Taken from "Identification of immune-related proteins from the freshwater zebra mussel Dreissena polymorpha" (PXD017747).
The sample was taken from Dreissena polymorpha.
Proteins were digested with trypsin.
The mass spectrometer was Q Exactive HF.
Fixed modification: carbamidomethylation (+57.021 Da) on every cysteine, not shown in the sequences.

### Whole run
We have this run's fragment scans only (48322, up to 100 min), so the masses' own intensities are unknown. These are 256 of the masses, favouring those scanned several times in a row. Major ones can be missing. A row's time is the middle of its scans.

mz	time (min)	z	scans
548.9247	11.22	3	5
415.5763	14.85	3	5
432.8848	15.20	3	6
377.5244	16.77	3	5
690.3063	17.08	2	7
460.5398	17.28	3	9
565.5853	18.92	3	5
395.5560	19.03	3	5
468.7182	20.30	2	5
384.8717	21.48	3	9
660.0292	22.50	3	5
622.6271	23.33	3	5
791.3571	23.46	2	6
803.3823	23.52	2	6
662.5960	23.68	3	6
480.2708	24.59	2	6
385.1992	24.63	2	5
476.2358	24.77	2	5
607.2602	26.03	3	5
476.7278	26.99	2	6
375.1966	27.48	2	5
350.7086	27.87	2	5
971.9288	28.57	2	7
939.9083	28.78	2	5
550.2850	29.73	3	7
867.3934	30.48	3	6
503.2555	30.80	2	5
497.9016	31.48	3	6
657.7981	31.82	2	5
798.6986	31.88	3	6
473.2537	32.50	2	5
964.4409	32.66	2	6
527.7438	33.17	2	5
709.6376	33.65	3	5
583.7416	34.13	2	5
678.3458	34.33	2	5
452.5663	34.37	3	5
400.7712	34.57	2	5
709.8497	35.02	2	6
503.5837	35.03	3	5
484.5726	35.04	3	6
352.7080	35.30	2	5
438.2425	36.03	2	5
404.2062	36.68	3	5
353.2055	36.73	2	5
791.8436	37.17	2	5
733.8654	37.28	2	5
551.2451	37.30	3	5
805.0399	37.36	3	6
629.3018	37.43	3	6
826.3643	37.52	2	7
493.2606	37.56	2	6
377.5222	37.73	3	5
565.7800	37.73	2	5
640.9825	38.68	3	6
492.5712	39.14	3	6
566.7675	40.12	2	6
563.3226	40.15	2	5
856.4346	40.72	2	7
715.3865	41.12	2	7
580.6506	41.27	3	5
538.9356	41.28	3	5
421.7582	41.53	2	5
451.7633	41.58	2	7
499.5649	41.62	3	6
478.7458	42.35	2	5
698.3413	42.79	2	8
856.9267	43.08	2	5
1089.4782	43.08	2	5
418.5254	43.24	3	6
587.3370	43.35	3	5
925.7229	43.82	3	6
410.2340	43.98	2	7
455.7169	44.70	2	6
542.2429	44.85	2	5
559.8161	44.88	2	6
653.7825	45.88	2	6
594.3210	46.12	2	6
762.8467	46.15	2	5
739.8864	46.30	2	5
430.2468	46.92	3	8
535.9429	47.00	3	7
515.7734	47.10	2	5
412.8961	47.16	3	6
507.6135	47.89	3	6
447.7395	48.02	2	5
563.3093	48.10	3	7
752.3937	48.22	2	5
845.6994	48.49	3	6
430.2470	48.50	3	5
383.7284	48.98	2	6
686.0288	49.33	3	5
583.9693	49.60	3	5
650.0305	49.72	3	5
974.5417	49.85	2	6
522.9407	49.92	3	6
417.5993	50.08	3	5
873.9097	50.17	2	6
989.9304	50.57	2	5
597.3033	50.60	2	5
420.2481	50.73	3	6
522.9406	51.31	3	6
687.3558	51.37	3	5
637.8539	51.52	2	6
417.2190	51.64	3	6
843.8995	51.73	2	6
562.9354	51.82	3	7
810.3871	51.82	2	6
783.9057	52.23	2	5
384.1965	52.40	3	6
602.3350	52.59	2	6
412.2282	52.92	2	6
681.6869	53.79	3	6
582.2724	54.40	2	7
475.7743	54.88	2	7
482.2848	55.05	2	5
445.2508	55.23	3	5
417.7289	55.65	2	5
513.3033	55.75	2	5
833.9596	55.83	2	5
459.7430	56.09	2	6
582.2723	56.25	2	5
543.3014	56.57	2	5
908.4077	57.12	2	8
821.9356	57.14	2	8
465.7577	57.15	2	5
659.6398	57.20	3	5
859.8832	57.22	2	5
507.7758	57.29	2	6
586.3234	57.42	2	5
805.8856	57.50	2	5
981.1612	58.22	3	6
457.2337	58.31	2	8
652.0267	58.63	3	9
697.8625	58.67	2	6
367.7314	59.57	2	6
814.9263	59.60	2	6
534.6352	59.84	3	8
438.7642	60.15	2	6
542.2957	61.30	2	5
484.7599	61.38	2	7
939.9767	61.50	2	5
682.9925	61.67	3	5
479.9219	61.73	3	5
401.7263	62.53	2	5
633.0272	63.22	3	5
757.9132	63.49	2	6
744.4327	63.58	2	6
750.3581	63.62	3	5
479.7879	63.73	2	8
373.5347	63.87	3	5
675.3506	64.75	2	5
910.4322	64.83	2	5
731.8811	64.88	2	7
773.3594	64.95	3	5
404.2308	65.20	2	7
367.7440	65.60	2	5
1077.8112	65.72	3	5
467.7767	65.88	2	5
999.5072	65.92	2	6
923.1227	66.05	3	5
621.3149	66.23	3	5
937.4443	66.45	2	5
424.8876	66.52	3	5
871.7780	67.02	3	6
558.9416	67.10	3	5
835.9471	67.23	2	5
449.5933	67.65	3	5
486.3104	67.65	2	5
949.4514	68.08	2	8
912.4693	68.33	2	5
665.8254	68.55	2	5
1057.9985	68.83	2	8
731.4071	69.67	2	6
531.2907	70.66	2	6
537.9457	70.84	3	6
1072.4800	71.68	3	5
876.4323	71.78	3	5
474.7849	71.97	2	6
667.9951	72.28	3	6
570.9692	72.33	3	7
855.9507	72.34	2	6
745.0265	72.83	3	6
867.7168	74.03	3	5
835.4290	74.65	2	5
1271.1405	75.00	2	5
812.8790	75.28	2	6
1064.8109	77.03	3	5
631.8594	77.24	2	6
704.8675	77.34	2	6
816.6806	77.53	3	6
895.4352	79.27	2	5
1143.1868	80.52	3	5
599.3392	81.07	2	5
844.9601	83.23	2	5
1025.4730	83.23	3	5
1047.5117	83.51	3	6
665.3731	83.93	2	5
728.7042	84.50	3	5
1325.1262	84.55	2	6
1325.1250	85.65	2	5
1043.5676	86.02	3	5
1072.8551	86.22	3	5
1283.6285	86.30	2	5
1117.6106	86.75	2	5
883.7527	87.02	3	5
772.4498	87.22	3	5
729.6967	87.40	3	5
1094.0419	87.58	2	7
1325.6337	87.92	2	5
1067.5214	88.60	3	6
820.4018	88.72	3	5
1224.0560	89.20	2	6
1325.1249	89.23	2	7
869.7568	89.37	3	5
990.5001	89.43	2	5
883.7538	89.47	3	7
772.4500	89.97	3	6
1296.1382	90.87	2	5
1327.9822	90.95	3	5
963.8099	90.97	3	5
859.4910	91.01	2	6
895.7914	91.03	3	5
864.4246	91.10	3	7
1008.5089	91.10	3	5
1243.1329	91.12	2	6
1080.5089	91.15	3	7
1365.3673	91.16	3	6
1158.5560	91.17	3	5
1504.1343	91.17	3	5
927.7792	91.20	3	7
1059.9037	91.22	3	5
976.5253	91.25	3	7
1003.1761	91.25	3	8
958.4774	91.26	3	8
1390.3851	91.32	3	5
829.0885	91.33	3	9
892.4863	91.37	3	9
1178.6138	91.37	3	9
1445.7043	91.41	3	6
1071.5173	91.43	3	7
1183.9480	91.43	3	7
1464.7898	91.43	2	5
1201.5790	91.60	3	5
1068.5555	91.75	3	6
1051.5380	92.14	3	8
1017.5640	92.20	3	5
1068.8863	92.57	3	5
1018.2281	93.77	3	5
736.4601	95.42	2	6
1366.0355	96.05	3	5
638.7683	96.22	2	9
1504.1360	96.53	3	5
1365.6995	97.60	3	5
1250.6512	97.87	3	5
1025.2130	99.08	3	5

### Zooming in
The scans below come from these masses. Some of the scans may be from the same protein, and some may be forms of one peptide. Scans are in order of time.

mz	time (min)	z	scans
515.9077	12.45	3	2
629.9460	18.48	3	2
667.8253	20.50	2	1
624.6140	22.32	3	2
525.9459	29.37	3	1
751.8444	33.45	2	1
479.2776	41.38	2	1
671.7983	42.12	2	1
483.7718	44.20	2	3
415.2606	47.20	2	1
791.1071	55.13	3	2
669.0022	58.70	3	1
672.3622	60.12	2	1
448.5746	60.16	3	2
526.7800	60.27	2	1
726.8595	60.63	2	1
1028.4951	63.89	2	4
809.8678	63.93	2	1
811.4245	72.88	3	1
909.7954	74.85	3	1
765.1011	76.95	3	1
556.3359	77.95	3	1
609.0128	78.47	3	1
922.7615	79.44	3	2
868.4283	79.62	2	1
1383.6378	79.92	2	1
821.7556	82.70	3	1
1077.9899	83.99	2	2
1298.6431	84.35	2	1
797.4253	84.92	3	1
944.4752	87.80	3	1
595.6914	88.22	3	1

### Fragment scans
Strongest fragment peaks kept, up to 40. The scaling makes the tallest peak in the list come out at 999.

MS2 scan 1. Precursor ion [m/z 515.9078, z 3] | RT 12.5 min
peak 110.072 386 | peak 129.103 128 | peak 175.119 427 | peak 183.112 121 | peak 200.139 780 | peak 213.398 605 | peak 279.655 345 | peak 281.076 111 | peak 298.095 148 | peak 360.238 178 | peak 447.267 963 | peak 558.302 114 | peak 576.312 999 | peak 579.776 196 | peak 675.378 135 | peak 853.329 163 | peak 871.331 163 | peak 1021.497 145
Ion assignments: y5 576.312, y4 447.267, a2 200.139, y1 175.119, immonium H 110.072, y5-H2O^2 279.655, y11^2 579.776, y3 360.238, b8-H2O 853.329, b8 871.331, int CH 298.095, y10 1021.497, y6 675.378, y5-H2O 558.302
Sequence: NICHGSDSVESGKR
Confidence: 99%
Runners-up: none
Source protein: Nucleoside diphosphate kinase (DPMN_116739, A0A9D4KPC5)

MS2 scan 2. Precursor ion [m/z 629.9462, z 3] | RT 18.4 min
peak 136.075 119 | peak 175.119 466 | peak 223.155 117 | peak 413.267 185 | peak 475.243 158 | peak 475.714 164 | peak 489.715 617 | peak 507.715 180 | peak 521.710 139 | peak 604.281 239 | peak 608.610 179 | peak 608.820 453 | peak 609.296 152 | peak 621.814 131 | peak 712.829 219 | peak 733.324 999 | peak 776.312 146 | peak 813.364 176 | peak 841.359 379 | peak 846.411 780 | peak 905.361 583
Ion assignments: y5 733.324, y6 846.411, b7 905.361, y1 175.119, b7-CH4SO 841.359, y4 604.281, y11^2 712.829, parent-CH4SO^3 608.610, y3 475.243, b6 776.312, b8^2 521.710, immonium Y 136.075
Sequence: M(+15.99)CRPSQEHLEEHYR
Confidence: 99%
Runners-up: none
Source protein: Nucleoside diphosphate kinase (DPMN_116739, A0A9D4KPC5)

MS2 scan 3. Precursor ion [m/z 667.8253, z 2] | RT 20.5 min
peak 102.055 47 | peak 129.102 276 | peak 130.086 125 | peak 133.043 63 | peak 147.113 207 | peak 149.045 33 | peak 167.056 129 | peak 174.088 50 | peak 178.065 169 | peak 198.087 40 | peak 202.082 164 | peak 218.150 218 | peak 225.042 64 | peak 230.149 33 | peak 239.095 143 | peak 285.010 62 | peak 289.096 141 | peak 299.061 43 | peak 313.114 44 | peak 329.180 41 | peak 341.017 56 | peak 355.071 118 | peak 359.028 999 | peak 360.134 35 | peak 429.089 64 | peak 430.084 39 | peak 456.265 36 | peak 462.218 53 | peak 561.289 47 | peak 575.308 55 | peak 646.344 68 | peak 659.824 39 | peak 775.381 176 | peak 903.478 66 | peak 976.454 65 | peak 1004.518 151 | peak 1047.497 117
Ion assignments: y1-H2O 129.102, y2 218.150, y1 147.113, y7 775.381, b2 202.082, y9 1004.518, y1-NH3 130.086, y6 646.344, y8 903.478, y5 575.308, y4 462.218, a2 174.088, immonium E 102.055, b3-H2O 313.114, y3-H2O 329.180
Sequence: NSETKEALDEAK
Confidence: 99%
Runners-up: none
Source protein: Uncharacterized protein (DPMN_140680, A0A9D4JJ83)

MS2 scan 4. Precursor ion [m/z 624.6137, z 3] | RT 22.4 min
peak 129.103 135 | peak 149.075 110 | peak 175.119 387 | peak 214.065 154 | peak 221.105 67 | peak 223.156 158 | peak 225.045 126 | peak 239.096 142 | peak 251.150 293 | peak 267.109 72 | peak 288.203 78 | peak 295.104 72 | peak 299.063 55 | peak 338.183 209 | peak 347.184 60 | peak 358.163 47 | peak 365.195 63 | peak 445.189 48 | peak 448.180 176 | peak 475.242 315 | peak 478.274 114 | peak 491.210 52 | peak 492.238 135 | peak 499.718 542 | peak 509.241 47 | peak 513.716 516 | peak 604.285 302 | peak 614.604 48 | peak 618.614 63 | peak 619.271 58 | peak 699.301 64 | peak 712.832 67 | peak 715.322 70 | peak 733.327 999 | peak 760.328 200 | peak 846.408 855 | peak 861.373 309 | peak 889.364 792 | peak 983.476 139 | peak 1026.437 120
Relative to scan 2, this peptide measures about 16.00 Da lighter. The peaks in common include that scan's y1, y3, y4, y5, y6 and y11^2. Shifted by that mass, divided by the ion's charge: that scan's b6 to 760.328, b7 to 889.364, b8^2 to 513.716.
Ion assignments: y5 733.327, y6 846.408, b7 889.364, b8^2 513.716, y1 175.119, y3 475.242, a7 861.373, y4 604.285, int HL 251.150, y2 338.183, b6 760.328, b3 448.180, int HL-CO 223.156, y7 983.476, y7^2 492.238, int EH 267.109, y5-H2O 715.322, y11^2 712.832, b11^2 699.301, parent-H2O^3 618.614, b7^2 445.189, y5-H2O^2 358.163
Sequence: MCRPSQEHLEEHYR
Confidence: 99%
Runners-up: none
Source protein: Nucleoside diphosphate kinase (DPMN_116739, A0A9D4KPC5)

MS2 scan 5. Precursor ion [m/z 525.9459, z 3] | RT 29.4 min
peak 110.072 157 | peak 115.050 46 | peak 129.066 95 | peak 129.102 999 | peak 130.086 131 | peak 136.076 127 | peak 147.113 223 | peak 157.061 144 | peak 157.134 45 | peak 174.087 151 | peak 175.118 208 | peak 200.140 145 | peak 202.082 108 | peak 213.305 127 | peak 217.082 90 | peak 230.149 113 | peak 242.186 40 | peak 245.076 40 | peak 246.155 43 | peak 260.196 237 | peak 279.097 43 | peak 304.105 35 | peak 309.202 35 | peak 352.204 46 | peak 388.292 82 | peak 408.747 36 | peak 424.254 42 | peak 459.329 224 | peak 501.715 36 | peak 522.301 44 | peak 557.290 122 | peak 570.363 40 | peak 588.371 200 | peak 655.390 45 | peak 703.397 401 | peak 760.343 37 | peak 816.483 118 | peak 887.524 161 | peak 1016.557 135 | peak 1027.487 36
Compared with scan 3, the neutral mass is about 241.18 Da heavier. Shared peaks include that scan's b2 and y1. Moved by the same mass: that scan's y2 to 459.329 (y4 here), y4 to 703.397 (y6 here), y5 to 816.483 (y7 here), y6 to 887.524 (y8 here), y7 to 1016.557 (y9 here).
Ion assignments: y1-H2O 129.102, y6 703.397, y2 260.196, y4 459.329, y1 147.113, y5 588.371, y8 887.524, a2 174.087, int AK 200.140, y9 1016.557, y1-NH3 130.086, y7 816.483, int TK 230.149, b2 202.082, int SE 217.082, y3 388.292, y6^2 352.204, y5-H2O 570.363, int DE 245.076, y2-H2O 242.186, b7 760.343, y7^2 408.747
Sequence: NSETKEALDEAKLK
Confidence: 99%
Runners-up: none
Source protein: Uncharacterized protein (DPMN_140680, A0A9D4JJ83)

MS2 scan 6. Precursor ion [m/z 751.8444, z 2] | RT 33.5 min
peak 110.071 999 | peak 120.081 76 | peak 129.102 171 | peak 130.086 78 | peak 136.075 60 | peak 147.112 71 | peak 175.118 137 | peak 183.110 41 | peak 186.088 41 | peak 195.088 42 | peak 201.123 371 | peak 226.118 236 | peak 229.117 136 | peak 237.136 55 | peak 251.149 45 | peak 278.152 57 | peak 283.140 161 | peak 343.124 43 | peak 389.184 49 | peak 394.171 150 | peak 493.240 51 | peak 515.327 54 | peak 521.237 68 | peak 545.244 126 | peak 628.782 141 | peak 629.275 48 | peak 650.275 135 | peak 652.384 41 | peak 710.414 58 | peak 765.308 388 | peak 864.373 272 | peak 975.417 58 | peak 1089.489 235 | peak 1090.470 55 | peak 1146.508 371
Ion assignments: y6 765.308, a2 201.123, y10 1146.508, y7 864.373, int PQ 226.118, y9 1089.489, y1-H2O 129.102, int QGP 283.140, y11-H2O^2 628.782, b2 229.117, y5 650.275, y9^2 545.244, y1-NH3 130.086, y1 147.112, y4 521.237, y8-NH3 975.417, y2 278.152, b5-H2O 493.240, y3-NH3 389.184, y11-NH3^2 629.275, int QG 186.088
Sequence: VEQGPQVDEDQMK
Confidence: 99%
Runners-up: none
Source protein: aldehyde dehydrogenase (NAD(+)) (DPMN_103504, A0A9D4HA63)

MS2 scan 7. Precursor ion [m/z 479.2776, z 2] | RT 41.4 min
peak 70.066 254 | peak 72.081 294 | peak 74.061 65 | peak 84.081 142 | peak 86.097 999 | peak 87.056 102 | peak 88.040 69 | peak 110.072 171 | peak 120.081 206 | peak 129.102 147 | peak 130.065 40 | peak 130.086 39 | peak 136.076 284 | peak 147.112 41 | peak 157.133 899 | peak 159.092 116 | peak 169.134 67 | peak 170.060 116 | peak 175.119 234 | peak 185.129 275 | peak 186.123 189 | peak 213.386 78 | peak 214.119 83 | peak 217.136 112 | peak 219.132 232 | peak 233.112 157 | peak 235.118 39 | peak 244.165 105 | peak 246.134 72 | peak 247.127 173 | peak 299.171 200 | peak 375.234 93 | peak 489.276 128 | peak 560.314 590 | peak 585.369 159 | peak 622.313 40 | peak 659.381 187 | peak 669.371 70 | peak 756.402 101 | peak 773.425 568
Ion assignments: immonium L/I 86.097, a2 157.133, y5 560.314, y7 773.425, immonium V 72.081, b2 185.129, y1 175.119, b3 299.171, int NV-CO 186.123, y6 659.381, y4 489.276, immonium N 87.056, y7-NH3 756.402, y3 375.234, int NV 214.119
Sequence: AINVANSLR
Confidence: 99%
Runners-up: none
Source protein: aldehyde dehydrogenase (NAD(+)) (DPMN_103504, A0A9D4HA63)

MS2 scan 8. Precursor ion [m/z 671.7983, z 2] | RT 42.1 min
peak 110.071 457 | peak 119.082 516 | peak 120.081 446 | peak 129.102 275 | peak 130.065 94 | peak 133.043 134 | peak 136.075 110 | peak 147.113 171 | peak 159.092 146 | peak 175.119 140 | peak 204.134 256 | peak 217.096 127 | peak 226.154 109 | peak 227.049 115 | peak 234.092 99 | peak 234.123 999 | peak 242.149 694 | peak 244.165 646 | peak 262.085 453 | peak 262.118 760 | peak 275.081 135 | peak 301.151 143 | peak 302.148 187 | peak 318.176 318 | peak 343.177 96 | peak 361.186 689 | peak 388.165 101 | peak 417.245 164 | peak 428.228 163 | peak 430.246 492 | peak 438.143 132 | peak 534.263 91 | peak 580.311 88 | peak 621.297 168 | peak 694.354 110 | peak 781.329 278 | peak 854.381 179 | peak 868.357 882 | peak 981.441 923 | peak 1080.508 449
Ion assignments: b2 262.085, y3 318.176, y1-H2O 129.102, y2 204.134, y7 854.381, y1 147.113, y4 417.245, y3-NH3 301.151, immonium C(cam) 133.043, immonium Y 136.075, y6 694.354, a2 234.092, y5 580.311
Sequence: TCNLCNYVNGK
Confidence: 99%
Runners-up: none
Source protein: ShKT domain-containing protein (DPMN_032101, A0A9D4M5X2)
Probably mixed in: NFVLSCSSQSGR (2+, m/z 671.31): y1 175.119, b2 262.118, b3 361.186, y5 534.263, y6 621.297, y7 781.329, y8 868.357, y9 981.441, y10 1080.508

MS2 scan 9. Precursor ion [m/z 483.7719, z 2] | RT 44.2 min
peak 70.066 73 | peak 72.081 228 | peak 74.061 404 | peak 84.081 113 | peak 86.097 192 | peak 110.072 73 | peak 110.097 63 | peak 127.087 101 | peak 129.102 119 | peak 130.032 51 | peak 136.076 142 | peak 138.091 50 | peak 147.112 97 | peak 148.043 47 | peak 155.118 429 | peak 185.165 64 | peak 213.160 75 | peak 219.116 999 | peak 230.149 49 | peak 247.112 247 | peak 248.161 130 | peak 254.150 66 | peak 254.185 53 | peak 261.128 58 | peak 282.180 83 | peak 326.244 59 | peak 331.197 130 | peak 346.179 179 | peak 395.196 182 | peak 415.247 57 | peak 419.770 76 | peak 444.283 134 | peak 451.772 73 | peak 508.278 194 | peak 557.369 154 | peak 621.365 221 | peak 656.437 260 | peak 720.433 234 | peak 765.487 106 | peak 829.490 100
Ion assignments: immonium T 74.061, y5 621.365, y4 508.278, immonium L/I 86.097, y3 395.196, b3 346.179, y5-CH4SO 557.369, y4-CH4SO 444.283, y3-CH4SO 331.197, y2 248.161, y1-H2O 129.102, immonium K-NH3 84.081, y1 147.112, parent-CH4SO^2 451.772, y2-H2O 230.149
Sequence: MLTILM(+15.99)TK
Confidence: 90%
Runners-up: none
Source protein: Huntingtin (DPMN_165455, A0A9D4EXM4)

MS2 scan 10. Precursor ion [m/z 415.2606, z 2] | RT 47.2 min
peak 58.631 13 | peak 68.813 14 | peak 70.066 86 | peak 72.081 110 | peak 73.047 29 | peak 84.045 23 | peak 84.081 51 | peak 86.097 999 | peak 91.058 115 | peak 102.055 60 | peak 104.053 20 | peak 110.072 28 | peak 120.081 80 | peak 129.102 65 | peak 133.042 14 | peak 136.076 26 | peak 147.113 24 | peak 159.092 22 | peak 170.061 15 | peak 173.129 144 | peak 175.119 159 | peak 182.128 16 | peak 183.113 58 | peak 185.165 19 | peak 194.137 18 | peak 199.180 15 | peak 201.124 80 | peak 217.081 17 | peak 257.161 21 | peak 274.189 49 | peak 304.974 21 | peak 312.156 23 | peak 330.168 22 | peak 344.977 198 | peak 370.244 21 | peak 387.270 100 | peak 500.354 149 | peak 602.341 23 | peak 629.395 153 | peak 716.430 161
Ion assignments: immonium L/I 86.097, y6 716.430, y1 175.119, y5 629.395, y4 500.354, a2 173.129, immonium V 72.081, y3 387.270, b2 201.124, immonium E 102.055, b2-H2O 183.113, y2 274.189, b3-H2O 312.156, immonium E-H2O 84.045, b3 330.168, y2-NH3 257.161, y3-NH3 370.244, int SE 217.081
Sequence: LSEILVR
Confidence: 99%
Runners-up: none
Source protein: Fibronectin type III-like domain-containing protein (DPMN_050007, A0A9D4HLU8)

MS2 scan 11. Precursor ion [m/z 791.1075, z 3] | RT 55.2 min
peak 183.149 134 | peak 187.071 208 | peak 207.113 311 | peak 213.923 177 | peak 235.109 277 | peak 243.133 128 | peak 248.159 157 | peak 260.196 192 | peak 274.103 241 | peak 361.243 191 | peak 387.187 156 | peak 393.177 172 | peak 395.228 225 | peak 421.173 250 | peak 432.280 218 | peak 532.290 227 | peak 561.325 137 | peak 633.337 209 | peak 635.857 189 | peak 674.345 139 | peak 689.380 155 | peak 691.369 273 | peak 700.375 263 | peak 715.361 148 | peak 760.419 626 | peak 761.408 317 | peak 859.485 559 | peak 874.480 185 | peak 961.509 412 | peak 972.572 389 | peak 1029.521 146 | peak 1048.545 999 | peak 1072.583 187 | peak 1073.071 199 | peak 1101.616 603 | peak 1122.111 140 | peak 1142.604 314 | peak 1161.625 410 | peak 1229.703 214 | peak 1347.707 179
Ion assignments: y18^2 1073.071, y2 260.196
Sequence: ILHFHIGGNKRFTTFLNDLK
Confidence: 20%
Runners-up: LNECVKGLDIKLLTQALSEAR (prob. 5%)

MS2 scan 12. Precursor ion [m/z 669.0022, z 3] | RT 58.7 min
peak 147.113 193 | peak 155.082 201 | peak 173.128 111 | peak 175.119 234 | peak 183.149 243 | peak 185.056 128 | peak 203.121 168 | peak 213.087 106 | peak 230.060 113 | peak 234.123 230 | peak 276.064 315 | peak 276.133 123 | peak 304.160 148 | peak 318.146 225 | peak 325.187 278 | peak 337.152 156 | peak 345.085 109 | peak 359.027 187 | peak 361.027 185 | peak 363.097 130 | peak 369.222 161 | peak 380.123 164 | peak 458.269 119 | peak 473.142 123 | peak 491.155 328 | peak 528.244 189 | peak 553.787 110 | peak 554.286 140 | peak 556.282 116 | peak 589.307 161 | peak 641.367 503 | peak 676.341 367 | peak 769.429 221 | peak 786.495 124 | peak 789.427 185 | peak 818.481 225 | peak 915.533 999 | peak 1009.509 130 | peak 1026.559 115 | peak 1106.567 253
Ion assignments: y8 915.533, b4 491.155, b2 276.064, int PIN 325.187, y7 818.481, y1 147.113, int PPTTM 528.244, b3 363.097, b4-H2O 473.142, y8^2 458.269, y9-NH3 1026.559, b3-H2O 345.085
Sequence: CDSQPINFQPPTTMIKK
Confidence: 90%
Runners-up: none
Source protein: VWFD domain-containing protein (DPMN_105036, A0A9D4H8U5)

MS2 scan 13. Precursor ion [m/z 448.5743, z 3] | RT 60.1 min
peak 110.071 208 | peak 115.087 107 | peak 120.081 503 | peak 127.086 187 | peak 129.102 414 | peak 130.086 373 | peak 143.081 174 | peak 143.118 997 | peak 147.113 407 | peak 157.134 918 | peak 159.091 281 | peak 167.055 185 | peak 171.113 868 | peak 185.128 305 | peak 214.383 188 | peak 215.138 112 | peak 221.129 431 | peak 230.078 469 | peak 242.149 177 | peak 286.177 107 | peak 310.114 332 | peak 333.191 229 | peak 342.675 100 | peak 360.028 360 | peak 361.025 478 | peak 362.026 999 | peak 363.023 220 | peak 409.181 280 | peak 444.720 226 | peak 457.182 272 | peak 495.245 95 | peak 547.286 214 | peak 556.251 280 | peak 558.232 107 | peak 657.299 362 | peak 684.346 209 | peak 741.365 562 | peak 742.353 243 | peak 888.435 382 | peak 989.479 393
Ion assignments: a2 143.118, int AL-CO 157.134, b2 171.113, y6 741.365, immonium F 120.081, y1-H2O 129.102, y1 147.113, y8 989.479, y7 888.435, y1-NH3 130.086, int GHD 310.114, int AL 185.128, immonium W 159.091, int GHDV 409.181, int FGHD 457.182, y2 333.191, y7^2 444.720, y4 547.286, y5 684.346, immonium H 110.071, b3 242.149, int AA 143.081, int LT 215.138, int AA-CO 115.087, int ALT 286.177, y5^2 342.675, y8^2 495.245
Sequence: VAALTFGHDVWK
Confidence: 99%
Runners-up: none
Source protein: VWFA domain-containing protein (DPMN_110612, A0A9D4KCQ4)

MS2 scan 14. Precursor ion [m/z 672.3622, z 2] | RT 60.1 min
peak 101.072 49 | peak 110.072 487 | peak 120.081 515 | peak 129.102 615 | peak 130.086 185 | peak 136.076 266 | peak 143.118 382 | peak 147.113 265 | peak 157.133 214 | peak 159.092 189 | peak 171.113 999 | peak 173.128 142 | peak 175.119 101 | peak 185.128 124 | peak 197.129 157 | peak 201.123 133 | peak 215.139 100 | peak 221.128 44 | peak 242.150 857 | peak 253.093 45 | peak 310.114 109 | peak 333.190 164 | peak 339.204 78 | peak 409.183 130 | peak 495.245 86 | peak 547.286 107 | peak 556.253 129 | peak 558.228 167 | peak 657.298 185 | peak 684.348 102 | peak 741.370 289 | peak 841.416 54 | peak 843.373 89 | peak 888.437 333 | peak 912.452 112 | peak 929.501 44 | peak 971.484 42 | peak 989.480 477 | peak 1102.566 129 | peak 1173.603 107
The same neutral mass as scan 13, at another charge and at about the same time. The peaks in common include scan 13's y1, y2, y4, y5, y6, y7, y8 and y8^2.
Ion assignments: b2 171.113, b3 242.150, y1-H2O 129.102, immonium F 120.081, immonium H 110.072, y8 989.480, a2 143.118, y7 888.437, y6 741.370, y1 147.113, int AL-CO 157.133, immonium W 159.092, y1-NH3 130.086, y2 333.190, int LT-H2O 197.129, int GHDV 409.183, y9 1102.566, int AL 185.128, b9 912.452, int GHD 310.114, y10 1173.603, y4 547.286, y5 684.348, int LT 215.139, y8^2 495.245, int HD 253.093
Sequence: VAALTFGHDVWK
Confidence: 99%
Runners-up: none
Source protein: VWFA domain-containing protein (DPMN_110612, A0A9D4KCQ4)

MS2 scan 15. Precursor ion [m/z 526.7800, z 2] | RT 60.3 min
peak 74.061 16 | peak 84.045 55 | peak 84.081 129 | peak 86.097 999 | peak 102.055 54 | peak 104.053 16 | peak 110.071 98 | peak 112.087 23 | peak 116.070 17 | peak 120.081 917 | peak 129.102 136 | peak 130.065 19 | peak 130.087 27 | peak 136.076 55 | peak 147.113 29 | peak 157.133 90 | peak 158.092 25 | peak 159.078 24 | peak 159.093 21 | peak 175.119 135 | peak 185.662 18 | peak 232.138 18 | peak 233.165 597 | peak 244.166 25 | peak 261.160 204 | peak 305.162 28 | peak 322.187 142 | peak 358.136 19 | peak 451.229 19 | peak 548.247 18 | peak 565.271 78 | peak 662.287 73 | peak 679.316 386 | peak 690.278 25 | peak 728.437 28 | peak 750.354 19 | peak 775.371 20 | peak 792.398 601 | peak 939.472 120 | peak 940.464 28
Ion assignments: immonium L/I 86.097, immonium F 120.081, y6 792.398, a2 233.165, y5 679.316, b2 261.160, y2 322.187, y1 175.119, y7 939.472, y4 565.271, y5-NH3 662.287, immonium E-H2O 84.045, immonium E 102.055, y2-NH3 305.162, y1-NH3 158.092, immonium R-NH3 112.087, y6-NH3 775.371, int NNE 358.136, y3 451.229, y4-NH3 548.247
Sequence: LFINNEFR
Confidence: 99%
Runners-up: none
Source protein: aldehyde dehydrogenase (NAD(+)) (DPMN_103504, A0A9D4HA63)

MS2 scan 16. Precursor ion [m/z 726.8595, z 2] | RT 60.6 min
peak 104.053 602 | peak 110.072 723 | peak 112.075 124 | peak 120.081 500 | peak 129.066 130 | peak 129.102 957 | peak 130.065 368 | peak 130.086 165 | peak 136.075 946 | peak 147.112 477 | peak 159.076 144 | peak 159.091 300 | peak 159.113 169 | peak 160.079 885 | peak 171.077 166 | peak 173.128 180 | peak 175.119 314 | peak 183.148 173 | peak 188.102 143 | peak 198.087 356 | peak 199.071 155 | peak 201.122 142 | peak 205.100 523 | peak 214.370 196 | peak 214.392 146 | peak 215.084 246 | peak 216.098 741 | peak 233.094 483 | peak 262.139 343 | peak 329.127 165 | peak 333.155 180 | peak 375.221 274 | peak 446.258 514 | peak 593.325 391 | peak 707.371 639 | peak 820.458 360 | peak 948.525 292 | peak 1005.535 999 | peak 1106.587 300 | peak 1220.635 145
Ion assignments: y10 1005.535, y1-H2O 129.102, int TN 216.098, y6 707.371, immonium M 104.053, a2 205.100, y4 446.258, immonium F 120.081, b2 233.094, y1 147.112, y5 593.325, y7 820.458, int TN-H2O 198.087, y2 262.139, y11 1106.587, y9 948.525, y3 375.221, b2-H2O 215.084, int NFA 333.155, y1-NH3 130.086, b3-H2O 329.127, y12 1220.635, int TG 159.076, int TN-CO 188.102, int GA 129.066
Sequence: MTNTGGAINFALDK
Confidence: 99%
Runners-up: none
Source protein: VWFA domain-containing protein (DPMN_110612, A0A9D4KCQ4)

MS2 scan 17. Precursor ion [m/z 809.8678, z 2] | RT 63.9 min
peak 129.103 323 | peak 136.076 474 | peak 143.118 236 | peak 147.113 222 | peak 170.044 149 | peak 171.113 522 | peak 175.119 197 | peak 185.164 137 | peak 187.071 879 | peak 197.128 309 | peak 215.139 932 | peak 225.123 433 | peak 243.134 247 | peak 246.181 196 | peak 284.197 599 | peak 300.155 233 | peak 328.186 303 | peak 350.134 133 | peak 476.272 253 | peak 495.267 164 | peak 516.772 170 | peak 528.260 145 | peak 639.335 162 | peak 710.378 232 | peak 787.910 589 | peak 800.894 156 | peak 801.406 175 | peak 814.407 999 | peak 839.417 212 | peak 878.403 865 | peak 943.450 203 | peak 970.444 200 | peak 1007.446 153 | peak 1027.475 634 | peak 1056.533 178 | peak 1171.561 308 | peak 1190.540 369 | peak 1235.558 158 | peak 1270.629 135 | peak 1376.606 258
Ion assignments: a2 215.139, y9 1027.475, immonium Y 136.076, b2-H2O 225.123, y10 1190.540, y1-H2O 129.103, y12 1376.606, y4 476.272, b2 243.134, b3 300.155, y6 710.378, y1 147.113, y7 839.417, y2 246.181, y5 639.335, int GEY 350.134
Sequence: ELGEYGMEAYTEVK
Confidence: 99%
Runners-up: none
Source protein: aldehyde dehydrogenase (NAD(+)) (DPMN_103504, A0A9D4HA63)

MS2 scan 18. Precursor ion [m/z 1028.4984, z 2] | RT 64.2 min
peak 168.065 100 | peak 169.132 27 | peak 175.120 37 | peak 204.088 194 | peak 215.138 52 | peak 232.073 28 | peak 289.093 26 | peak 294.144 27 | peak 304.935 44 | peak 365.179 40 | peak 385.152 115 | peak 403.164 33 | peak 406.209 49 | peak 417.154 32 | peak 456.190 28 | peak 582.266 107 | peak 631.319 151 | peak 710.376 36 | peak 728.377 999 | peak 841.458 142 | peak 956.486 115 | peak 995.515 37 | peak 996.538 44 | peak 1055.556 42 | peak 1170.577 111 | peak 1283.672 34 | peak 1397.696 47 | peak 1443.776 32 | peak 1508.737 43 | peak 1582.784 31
Ion assignments: y6 728.377, y5 631.319, y7 841.458, y8 956.486, b3-H2O 385.152, y10 1170.577, int PPQCV 582.266, a2 215.138, y3 406.209, y12 1397.696, y13-NH3 1508.737, y9 1055.556, y11 1283.672, b3 403.164, int CAGQ 417.154, y14 1582.784, b4-H2O 456.190, int CA 232.073
Sequence: EICAGQNIDVDLPPQCVK
Confidence: 99%
Runners-up: none
Source protein: VWFD domain-containing protein (DPMN_105036, A0A9D4H8U5)

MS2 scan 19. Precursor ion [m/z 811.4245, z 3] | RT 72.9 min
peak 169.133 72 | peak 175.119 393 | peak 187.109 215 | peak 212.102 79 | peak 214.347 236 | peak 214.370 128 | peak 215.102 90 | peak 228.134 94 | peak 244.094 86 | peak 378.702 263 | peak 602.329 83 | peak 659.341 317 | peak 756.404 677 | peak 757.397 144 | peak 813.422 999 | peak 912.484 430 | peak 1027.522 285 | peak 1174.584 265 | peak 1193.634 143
Ion assignments: y8 813.422, y7 756.404, y9 912.484, y1 175.119, y6 659.341, y10 1027.522, y11 1174.584, y7^2 378.702, int DV-CO 187.109, int VQ 228.134, int DV 215.102, y5 602.329, b2-H2O 212.102
Sequence: QTAFVKEVVQQFDVGPGPTQTR
Confidence: 90%
Runners-up: none
Source protein: VWFA domain-containing protein (DPMN_110612, A0A9D4KCQ4)

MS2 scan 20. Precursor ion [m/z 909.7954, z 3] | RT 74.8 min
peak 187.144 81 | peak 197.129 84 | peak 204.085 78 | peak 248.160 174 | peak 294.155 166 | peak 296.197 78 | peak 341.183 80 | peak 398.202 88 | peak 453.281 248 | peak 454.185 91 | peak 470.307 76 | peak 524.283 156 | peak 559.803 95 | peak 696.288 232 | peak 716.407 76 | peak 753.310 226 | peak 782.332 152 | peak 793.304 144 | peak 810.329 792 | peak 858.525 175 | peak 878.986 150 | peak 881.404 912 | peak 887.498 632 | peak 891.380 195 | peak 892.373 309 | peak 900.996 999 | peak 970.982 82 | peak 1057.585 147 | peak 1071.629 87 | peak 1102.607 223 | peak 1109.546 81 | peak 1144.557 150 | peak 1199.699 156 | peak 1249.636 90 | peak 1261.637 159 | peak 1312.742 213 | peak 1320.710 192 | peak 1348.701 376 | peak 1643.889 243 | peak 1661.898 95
Ion assignments: y8 858.525, y2 248.160, y11 1199.699, y22^2 1144.557, y10 1071.629
Sequence: LPTQAGEDESDGAEKQNVALLEALTK
Confidence: 60%
Runners-up: none
Source protein: mitogen-activated protein kinase kinase (DPMN_110400, A0A9D4KBZ0), if the peptide is right
Probably mixed in: RFTTPLPYAAMVPVVR (2+, m/z 909.51): y4 470.307, b6 716.407, y10 1102.607, b11 1249.636, y12 1312.742, b12 1348.701, b15 1643.889, y15 1661.898

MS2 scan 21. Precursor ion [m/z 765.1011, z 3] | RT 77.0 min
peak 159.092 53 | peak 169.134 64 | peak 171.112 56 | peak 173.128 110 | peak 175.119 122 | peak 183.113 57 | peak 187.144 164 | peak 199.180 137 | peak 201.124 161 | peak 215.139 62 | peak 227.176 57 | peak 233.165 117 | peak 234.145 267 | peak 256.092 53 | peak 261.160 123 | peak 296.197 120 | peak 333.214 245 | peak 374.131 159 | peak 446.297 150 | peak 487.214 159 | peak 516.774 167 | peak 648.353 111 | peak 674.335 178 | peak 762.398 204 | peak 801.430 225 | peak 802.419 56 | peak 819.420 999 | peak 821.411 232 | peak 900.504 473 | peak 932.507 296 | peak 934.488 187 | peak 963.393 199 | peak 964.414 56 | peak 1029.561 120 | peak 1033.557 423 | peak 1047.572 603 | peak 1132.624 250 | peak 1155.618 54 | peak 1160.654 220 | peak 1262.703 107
Ion assignments: y8 819.420, b9 1047.572, b8 900.504, y10 1033.557, y9 932.507, y2 234.145, y11 1132.624, y3 333.214, b7 801.430, b10 1160.654, y7 762.398, int VT 201.124, int GNSD 374.131, y4 446.297, a2 199.180, int FI 261.160, b9-H2O 1029.561, int FI-CO 233.165, y6 648.353, int VT-CO 173.128, b3-H2O^2 169.134, y4-NH3^2 215.139, b2 227.176, int VT-H2O 183.113, int LG 171.112
Sequence: LLKTESEVFIVTLGNSDIVSK with an M+1 precursor
Confidence: 90%
Runners-up: none
Source protein: VWFA domain-containing protein (DPMN_110612, A0A9D4KCQ4)

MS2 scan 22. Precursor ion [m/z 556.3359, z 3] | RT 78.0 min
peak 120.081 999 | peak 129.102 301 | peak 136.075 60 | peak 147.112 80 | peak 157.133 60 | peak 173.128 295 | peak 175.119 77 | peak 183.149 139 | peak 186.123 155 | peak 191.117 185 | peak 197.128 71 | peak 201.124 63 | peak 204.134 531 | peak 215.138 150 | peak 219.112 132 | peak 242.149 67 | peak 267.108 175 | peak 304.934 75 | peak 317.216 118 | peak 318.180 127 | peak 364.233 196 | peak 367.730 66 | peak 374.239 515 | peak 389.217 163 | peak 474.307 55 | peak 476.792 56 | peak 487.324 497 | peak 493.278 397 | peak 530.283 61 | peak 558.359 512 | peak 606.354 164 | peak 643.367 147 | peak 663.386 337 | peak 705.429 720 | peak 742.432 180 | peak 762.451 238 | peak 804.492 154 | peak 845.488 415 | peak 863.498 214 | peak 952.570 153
Ion assignments: immonium F 120.081, y7 705.429, y2 204.134, y4 374.239, y6 558.359, y5 487.324, b8-H2O 845.488, b4 493.278, b6 663.386, y1-H2O 129.102, int VT-CO 173.128, b7 762.451, b8 863.498, b3 364.233, int FA-CO 191.117, int HE 267.108, b5 606.354, int FAIG 389.217, y2-H2O 186.123, y8 804.492, int FA 219.112, int VFA 318.180, y3 317.216, y1 147.112, int AIG 242.149, int VT 201.124
Sequence: LIHELGVTVFAIGIGK
Confidence: 99%
Runners-up: none
Source protein: VWFA domain-containing protein (DPMN_110612, A0A9D4KCQ4)

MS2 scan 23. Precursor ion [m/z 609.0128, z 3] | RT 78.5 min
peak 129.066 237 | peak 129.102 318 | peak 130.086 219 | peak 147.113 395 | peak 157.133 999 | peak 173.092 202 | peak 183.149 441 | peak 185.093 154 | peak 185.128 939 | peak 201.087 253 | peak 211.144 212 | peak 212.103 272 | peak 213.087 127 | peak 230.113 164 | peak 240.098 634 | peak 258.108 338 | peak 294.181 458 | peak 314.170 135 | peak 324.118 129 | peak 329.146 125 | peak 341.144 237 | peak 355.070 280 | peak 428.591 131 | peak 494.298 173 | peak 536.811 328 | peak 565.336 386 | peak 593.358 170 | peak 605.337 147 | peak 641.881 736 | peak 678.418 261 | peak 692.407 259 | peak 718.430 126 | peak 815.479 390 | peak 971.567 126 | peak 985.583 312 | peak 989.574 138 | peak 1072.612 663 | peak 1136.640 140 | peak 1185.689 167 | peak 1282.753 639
Ion assignments: a2 157.133, b2 185.128, y12^2 641.881, y10 1072.612, y12 1282.753, int EQ-H2O 240.098, y2 294.181, int PL-CO 183.149, y1 147.113, y7 815.479, y5 565.336, int EQ 258.108, y10^2 536.811, y1-H2O 129.102, y9 985.583, int QT-H2O 212.103, y6 678.418, y13^2 692.407, int AE 201.087, y1-NH3 130.086, int PL 211.144, int AE-CO 173.092, y4 494.298, y11^2 593.358, y11 1185.689, int QT 230.113, int PLSGLH 605.337, b3 314.170, int AEQ 329.146
Sequence: LAEQTPLSGLHIASLFK
Confidence: 99%
Runners-up: none
Source protein: aldehyde dehydrogenase (NAD(+)) (DPMN_103504, A0A9D4HA63)

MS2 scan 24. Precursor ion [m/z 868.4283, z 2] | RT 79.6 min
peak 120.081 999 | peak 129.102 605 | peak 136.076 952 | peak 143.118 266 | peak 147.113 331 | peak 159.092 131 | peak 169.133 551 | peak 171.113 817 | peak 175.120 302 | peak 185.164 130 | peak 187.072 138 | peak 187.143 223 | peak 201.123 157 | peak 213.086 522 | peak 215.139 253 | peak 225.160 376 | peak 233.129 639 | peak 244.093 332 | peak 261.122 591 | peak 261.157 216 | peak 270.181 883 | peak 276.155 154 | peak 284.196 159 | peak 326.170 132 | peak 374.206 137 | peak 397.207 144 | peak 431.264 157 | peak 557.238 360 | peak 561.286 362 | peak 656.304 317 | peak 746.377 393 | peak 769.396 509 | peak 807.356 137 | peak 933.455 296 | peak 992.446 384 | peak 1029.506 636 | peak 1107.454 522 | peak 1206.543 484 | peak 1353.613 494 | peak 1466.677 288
Ion assignments: immonium F 120.081, b3 270.181, b2 171.113, y1-H2O 129.102, y10 1107.454, y12 1353.613, y11 1206.543, y9 992.446, y5 561.286, y1 147.113, y13 1466.677, a2 143.118, int AVL 284.196, int AVLF 431.264, y2 276.155, y7 807.356
Sequence: VAVLFVDANMDGLDEK
Confidence: 99%
Runners-up: none
Source protein: VWFA domain-containing protein (DPMN_110612, A0A9D4KCQ4)

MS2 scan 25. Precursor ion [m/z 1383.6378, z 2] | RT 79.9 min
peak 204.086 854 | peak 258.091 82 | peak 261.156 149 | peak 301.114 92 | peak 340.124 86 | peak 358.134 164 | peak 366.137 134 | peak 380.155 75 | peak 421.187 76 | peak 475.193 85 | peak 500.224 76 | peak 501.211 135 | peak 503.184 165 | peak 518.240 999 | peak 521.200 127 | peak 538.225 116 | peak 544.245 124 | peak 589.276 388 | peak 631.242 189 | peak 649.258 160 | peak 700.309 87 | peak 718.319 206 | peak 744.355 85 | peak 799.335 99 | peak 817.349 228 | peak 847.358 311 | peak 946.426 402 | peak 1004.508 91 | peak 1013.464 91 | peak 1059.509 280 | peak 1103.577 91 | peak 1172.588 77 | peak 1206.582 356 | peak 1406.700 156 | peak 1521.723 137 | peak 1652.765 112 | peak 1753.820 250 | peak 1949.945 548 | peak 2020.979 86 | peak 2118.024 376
Ion assignments: y4 518.240, y17 1949.945, y8 946.426, y5 589.276, y19 2118.024, y10 1206.582, y7 847.358, y9 1059.509, y15 1753.820, b9 817.349, y6 718.319, b7-H2O 631.242, b6-H2O 503.184, int GGDQ 358.134, b7 649.258, y12 1406.700, y2 261.156, y13 1521.723, y4-NH3 501.211, b6 521.200, int PVTMD 544.245, y14 1652.765, b9-H2O 799.335, int GDQ 301.114, b11 1013.464, y6-H2O 700.309, y18 2020.979, int PC 258.091, y3 421.187
Sequence: YGAGGDQPAPVTMDTVFIVEEAPCNK
Confidence: 99%
Runners-up: none
Source protein: VWFD domain-containing protein (DPMN_105036, A0A9D4H8U5)

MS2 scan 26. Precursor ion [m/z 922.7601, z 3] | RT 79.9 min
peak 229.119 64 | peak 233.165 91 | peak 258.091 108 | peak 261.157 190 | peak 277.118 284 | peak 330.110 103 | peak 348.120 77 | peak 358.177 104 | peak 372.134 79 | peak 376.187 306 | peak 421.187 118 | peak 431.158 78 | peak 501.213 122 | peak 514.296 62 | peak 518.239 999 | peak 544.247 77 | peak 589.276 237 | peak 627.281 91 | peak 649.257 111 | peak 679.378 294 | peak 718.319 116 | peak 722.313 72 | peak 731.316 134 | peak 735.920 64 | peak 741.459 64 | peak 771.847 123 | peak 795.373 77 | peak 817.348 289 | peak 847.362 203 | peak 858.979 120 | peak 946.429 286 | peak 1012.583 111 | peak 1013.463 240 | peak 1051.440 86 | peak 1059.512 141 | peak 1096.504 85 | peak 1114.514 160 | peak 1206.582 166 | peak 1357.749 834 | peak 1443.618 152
Same neutral mass as scan 25, at another charge and at about the same time. Shared peaks include scan 25's y3, y4, y5, y6, y7, y8, y9 and y10.
Ion assignments: y4 518.239, b9 817.348, y8 946.429, b11 1013.463, y5 589.276, y7 847.362, y2 261.157, y10 1206.582, b12 1114.514, b15-H2O 1443.618, y9 1059.512, y4-NH3 501.213, y3 421.187, y6 718.319, b7 649.257, int PC 258.091, int TMD-H2O 330.110, b12-H2O 1096.504, int PCN 372.134, int TMD 348.120, int PVTMD 544.247, int VE 229.119
Sequence: YGAGGDQPAPVTMDTVFIVEEAPCNK
Confidence: 99%
Runners-up: none
Source protein: VWFD domain-containing protein (DPMN_105036, A0A9D4H8U5)

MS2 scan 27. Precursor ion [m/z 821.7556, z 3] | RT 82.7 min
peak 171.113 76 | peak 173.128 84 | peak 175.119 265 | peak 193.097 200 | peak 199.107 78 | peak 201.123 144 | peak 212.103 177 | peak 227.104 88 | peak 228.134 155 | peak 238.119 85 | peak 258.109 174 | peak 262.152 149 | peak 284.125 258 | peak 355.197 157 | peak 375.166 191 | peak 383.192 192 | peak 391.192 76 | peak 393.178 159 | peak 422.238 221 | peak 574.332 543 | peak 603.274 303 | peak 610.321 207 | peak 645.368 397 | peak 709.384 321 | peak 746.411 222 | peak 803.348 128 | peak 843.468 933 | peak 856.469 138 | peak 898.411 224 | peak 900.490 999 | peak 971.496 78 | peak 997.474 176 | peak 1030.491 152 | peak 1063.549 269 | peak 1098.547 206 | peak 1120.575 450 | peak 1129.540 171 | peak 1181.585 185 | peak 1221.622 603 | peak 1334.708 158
Ion assignments: y10 900.490, y9 843.468, y13 1221.622, y6 574.332, y12 1120.575, y7 645.368, y11 1063.549, y1 175.119, int PEG 284.125, y8 746.411, y9^2 422.238, int PEGVLN 610.321, int PEGV 383.192, int GYGP 375.166, b3 258.109, y14 1334.708, int LN 228.134, b10 1030.491, y2 262.152, int IS 201.123, int PE 227.104, int IS-CO 173.128, int PT 199.107, int PT-CO 171.113
Sequence: EAGYPEGVLNVITGYGPTAGAAISR
Confidence: 99%
Runners-up: none
Source protein: aldehyde dehydrogenase (NAD(+)) (DPMN_103504, A0A9D4HA63)

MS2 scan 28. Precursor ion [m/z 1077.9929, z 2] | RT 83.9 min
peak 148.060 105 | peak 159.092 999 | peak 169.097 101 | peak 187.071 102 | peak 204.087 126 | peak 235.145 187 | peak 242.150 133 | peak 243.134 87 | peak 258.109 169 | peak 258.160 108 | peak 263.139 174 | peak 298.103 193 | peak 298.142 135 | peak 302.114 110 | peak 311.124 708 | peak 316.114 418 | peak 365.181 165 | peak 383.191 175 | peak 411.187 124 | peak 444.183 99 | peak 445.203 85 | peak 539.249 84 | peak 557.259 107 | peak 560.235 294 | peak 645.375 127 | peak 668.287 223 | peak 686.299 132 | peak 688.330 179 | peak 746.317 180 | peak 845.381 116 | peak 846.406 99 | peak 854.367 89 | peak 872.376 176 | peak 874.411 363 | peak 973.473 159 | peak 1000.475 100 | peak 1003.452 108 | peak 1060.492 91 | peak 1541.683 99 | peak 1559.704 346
Ion assignments: immonium W 159.092, y2 311.124, b3 316.114, b13 1559.704, int PAEFD 560.235, b6-H2O 668.287, b3-H2O 298.103, int VY-CO 235.145, int PAEFDW 746.317, b7 872.376, int VY 263.139, int QE 258.109, int IQ 242.150, b6 686.299, b4-H2O 411.187, int DW 302.114, b5 557.259, y1 148.060, b2 187.071, int PA 169.097, b8 1000.475, b13-H2O 1541.683, b7-H2O 854.367, int EI 243.134, b5-H2O 539.249
Sequence: EGEIQEWKPAEFDWVYE
Confidence: 90%
Runners-up: none
Source protein: Nucleoside diphosphate kinase (DPMN_116739, A0A9D4KPC5)

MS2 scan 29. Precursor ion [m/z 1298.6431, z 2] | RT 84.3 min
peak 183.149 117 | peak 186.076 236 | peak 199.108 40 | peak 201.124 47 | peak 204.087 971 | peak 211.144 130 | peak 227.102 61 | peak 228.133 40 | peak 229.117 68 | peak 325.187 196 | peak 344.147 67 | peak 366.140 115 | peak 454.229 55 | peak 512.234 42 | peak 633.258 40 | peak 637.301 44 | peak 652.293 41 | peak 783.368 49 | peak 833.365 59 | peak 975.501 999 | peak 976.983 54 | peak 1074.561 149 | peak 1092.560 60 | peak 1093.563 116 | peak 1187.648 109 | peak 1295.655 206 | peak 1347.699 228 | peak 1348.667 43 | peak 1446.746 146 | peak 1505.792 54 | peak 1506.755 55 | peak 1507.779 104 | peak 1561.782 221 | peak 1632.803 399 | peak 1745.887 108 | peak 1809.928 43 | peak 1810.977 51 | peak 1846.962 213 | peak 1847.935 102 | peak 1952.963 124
Ion assignments: y8 975.501, y14 1632.803, y11 1347.699, y13 1561.782, y16 1846.962, int VPQ 325.187, y9 1074.561, y12 1446.746, y10 1187.648, y15 1745.887, int EV 229.117, int DEV 344.147, b8-H2O 833.365, int VT 201.124, y5 637.301, b6-H2O 633.258
Sequence: YSVGDEVTIADVCLVPQLYNANR
Confidence: 90%
Runners-up: none
Source protein: maleylacetoacetate isomerase (DPMN_095973, A0A9D4L8X0)

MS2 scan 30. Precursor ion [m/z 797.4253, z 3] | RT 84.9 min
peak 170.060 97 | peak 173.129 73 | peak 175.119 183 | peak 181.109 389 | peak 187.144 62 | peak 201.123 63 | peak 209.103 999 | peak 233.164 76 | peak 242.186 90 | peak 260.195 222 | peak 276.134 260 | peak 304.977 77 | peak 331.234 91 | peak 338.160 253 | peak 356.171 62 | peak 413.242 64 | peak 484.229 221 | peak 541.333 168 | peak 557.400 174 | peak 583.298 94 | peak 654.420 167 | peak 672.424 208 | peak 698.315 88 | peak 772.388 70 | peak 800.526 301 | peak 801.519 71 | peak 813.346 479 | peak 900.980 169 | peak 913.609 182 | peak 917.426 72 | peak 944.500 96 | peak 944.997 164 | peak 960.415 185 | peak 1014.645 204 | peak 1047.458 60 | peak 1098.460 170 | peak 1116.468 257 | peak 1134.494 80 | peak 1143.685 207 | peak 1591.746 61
Ion assignments: b2 209.103, b7 813.346, a2 181.109, y7 800.526, int FQ 276.134, b10-H2O 1116.468, b3-H2O 338.160, y2 260.195, b4 484.229, y6 672.424, y10 1143.685, y9 1014.645, b8 960.415, y8 913.609, y5 557.400, y6-H2O 654.420, b5 583.298, y3 331.234, y2-H2O 242.186, b6 698.315, b10 1134.494, int SL-CO 173.129, b16^2 917.426, int SL 201.123, b3 356.171, b9 1047.458
Sequence: HAFQVDDFSSLETIKDLLAIK
Confidence: 99%
Runners-up: none
Source protein: VWFA domain-containing protein (DPMN_110612, A0A9D4KCQ4)

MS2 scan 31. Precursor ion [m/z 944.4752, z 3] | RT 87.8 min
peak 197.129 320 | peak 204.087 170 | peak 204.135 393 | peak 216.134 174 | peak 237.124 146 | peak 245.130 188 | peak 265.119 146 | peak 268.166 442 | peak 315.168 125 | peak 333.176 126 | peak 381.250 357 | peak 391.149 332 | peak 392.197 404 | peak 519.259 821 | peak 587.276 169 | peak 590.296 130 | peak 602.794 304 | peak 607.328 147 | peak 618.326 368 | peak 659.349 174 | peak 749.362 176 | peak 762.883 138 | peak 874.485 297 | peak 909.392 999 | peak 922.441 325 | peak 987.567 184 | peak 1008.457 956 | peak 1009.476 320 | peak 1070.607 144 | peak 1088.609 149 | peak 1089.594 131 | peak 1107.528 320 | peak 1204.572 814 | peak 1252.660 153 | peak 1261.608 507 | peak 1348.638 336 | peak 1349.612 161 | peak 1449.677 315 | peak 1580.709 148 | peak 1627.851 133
Ion assignments: y7 909.392, y8 1008.457, y4 519.259, y10 1204.572, y11 1261.608, int PGL 268.166, int PFF 392.197, y2 204.135, y5 618.326, int PGLI 381.250, y12 1348.638, int VCM 391.149, y9 1107.528, int PV 197.129, y13 1449.677, y10^2 602.794, b8 874.485, int PF 245.130, b9 987.567, y6 749.362, b2 216.134, b10 1088.609, y14 1580.709, b5 607.328, int TY 265.119, int TY-CO 237.124, b10-H2O 1070.607, b5-NH3 590.296, y3 333.176, y3-H2O 315.168
Sequence: SKPFFPGLITYMTSGPVVCMVWEGK
Confidence: 99%
Runners-up: none
Source protein: Nucleoside diphosphate kinase (DPMN_116739, A0A9D4KPC5)

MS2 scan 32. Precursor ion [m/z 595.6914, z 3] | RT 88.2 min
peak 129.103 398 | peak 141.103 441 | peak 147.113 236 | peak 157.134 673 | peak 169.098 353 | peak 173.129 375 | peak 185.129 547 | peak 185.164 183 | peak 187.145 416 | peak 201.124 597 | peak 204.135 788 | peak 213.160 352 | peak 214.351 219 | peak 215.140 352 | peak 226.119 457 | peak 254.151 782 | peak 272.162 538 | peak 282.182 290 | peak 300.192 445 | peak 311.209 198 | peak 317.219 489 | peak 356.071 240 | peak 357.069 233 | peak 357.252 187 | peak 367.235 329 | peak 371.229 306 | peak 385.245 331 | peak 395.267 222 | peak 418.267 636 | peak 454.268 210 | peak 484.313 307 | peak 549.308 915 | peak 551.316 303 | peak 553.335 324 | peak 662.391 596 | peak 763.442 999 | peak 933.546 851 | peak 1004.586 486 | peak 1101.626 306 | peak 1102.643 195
Ion assignments: none
Sequence: no reliable match

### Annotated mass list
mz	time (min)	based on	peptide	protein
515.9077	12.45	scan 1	NICHGSDSVESGKR	Nucleoside diphosphate kinase (A0A9D4KPC5)
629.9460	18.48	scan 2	M(+15.99)CRPSQEHLEEHYR	Nucleoside diphosphate kinase (A0A9D4KPC5)
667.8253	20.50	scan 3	NSETKEALDEAK	Uncharacterized protein (A0A9D4JJ83)
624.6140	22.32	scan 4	MCRPSQEHLEEHYR	Nucleoside diphosphate kinase (A0A9D4KPC5)
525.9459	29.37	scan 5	NSETKEALDEAKLK	Uncharacterized protein (A0A9D4JJ83)
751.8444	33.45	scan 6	VEQGPQVDEDQMK	aldehyde dehydrogenase (NAD(+)) (A0A9D4HA63)
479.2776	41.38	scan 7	AINVANSLR	aldehyde dehydrogenase (NAD(+)) (A0A9D4HA63)
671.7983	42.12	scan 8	TCNLCNYVNGK	ShKT domain-containing protein (A0A9D4M5X2)
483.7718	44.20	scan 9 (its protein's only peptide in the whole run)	MLTILM(+15.99)TK	Huntingtin (A0A9D4EXM4) (rests on one peptide)
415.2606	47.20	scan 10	LSEILVR	Fibronectin type III-like domain-containing protein (A0A9D4HLU8)
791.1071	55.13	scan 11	ILHFHIGGNKRFTTFLNDLK (only a guess)	-
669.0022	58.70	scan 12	CDSQPINFQPPTTMIKK	VWFD domain-containing protein (A0A9D4H8U5)
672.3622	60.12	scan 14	VAALTFGHDVWK	VWFA domain-containing protein (A0A9D4KCQ4)
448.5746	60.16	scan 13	VAALTFGHDVWK	VWFA domain-containing protein (A0A9D4KCQ4)
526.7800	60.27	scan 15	LFINNEFR	aldehyde dehydrogenase (NAD(+)) (A0A9D4HA63)
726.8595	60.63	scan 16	MTNTGGAINFALDK	VWFA domain-containing protein (A0A9D4KCQ4)
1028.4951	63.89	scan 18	EICAGQNIDVDLPPQCVK	VWFD domain-containing protein (A0A9D4H8U5)
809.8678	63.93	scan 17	ELGEYGMEAYTEVK	aldehyde dehydrogenase (NAD(+)) (A0A9D4HA63)
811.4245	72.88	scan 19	QTAFVKEVVQQFDVGPGPTQTR	VWFA domain-containing protein (A0A9D4KCQ4)
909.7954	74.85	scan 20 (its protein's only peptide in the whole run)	LPTQAGEDESDGAEKQNVALLEALTK (uncertain)	mitogen-activated protein kinase kinase (A0A9D4KBZ0), if the peptide is right (rests on one peptide)
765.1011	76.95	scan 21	LLKTESEVFIVTLGNSDIVSK with an M+1 precursor	VWFA domain-containing protein (A0A9D4KCQ4)
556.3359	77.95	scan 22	LIHELGVTVFAIGIGK	VWFA domain-containing protein (A0A9D4KCQ4)
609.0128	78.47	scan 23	LAEQTPLSGLHIASLFK	aldehyde dehydrogenase (NAD(+)) (A0A9D4HA63)
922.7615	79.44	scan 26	YGAGGDQPAPVTMDTVFIVEEAPCNK	VWFD domain-containing protein (A0A9D4H8U5)
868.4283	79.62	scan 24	VAVLFVDANMDGLDEK	VWFA domain-containing protein (A0A9D4KCQ4)
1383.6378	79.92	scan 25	YGAGGDQPAPVTMDTVFIVEEAPCNK	VWFD domain-containing protein (A0A9D4H8U5)
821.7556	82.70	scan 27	EAGYPEGVLNVITGYGPTAGAAISR	aldehyde dehydrogenase (NAD(+)) (A0A9D4HA63)
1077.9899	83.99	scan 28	EGEIQEWKPAEFDWVYE	Nucleoside diphosphate kinase (A0A9D4KPC5)
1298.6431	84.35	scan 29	YSVGDEVTIADVCLVPQLYNANR	maleylacetoacetate isomerase (A0A9D4L8X0)
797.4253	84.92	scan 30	HAFQVDDFSSLETIKDLLAIK	VWFA domain-containing protein (A0A9D4KCQ4)
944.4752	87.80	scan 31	SKPFFPGLITYMTSGPVVCMVWEGK	Nucleoside diphosphate kinase (A0A9D4KPC5)
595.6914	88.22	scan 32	unlabelled	-

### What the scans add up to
- Scans 1, 2, 4, 28 and 31: 4 peptides of Nucleoside diphosphate kinase (DPMN_116739, A0A9D4KPC5). These scans cover residues 42-55, 59-83, 117-130 and 138-154 of its 154 residues.
- Scans 3 and 5: 2 peptides of Uncharacterized protein (DPMN_140680, A0A9D4JJ83). These scans cover residues 70-83 of its 147 residues.
- Scans 6, 7, 15, 17, 23 and 27: 6 peptides of aldehyde dehydrogenase (NAD(+)) (DPMN_103504, A0A9D4HA63). These scans cover residues 42-49, 213-254, 359-371, 459-467 and 496-509 of its 520 residues.
- Scans 12, 18, 25 and 26: 3 peptides of VWFD domain-containing protein (DPMN_105036, A0A9D4H8U5). These scans cover residues 1587-1604, 1617-1642 and 1877-1893 of its 1910 residues.
- Scans 13, 14, 16, 19, 21, 22, 24 and 30: 7 peptides of VWFA domain-containing protein (DPMN_110612, A0A9D4KCQ4). These scans cover residues 46-79, 106-119, 368-383, 401-421, 542-557 and 564-584 of its 633 residues.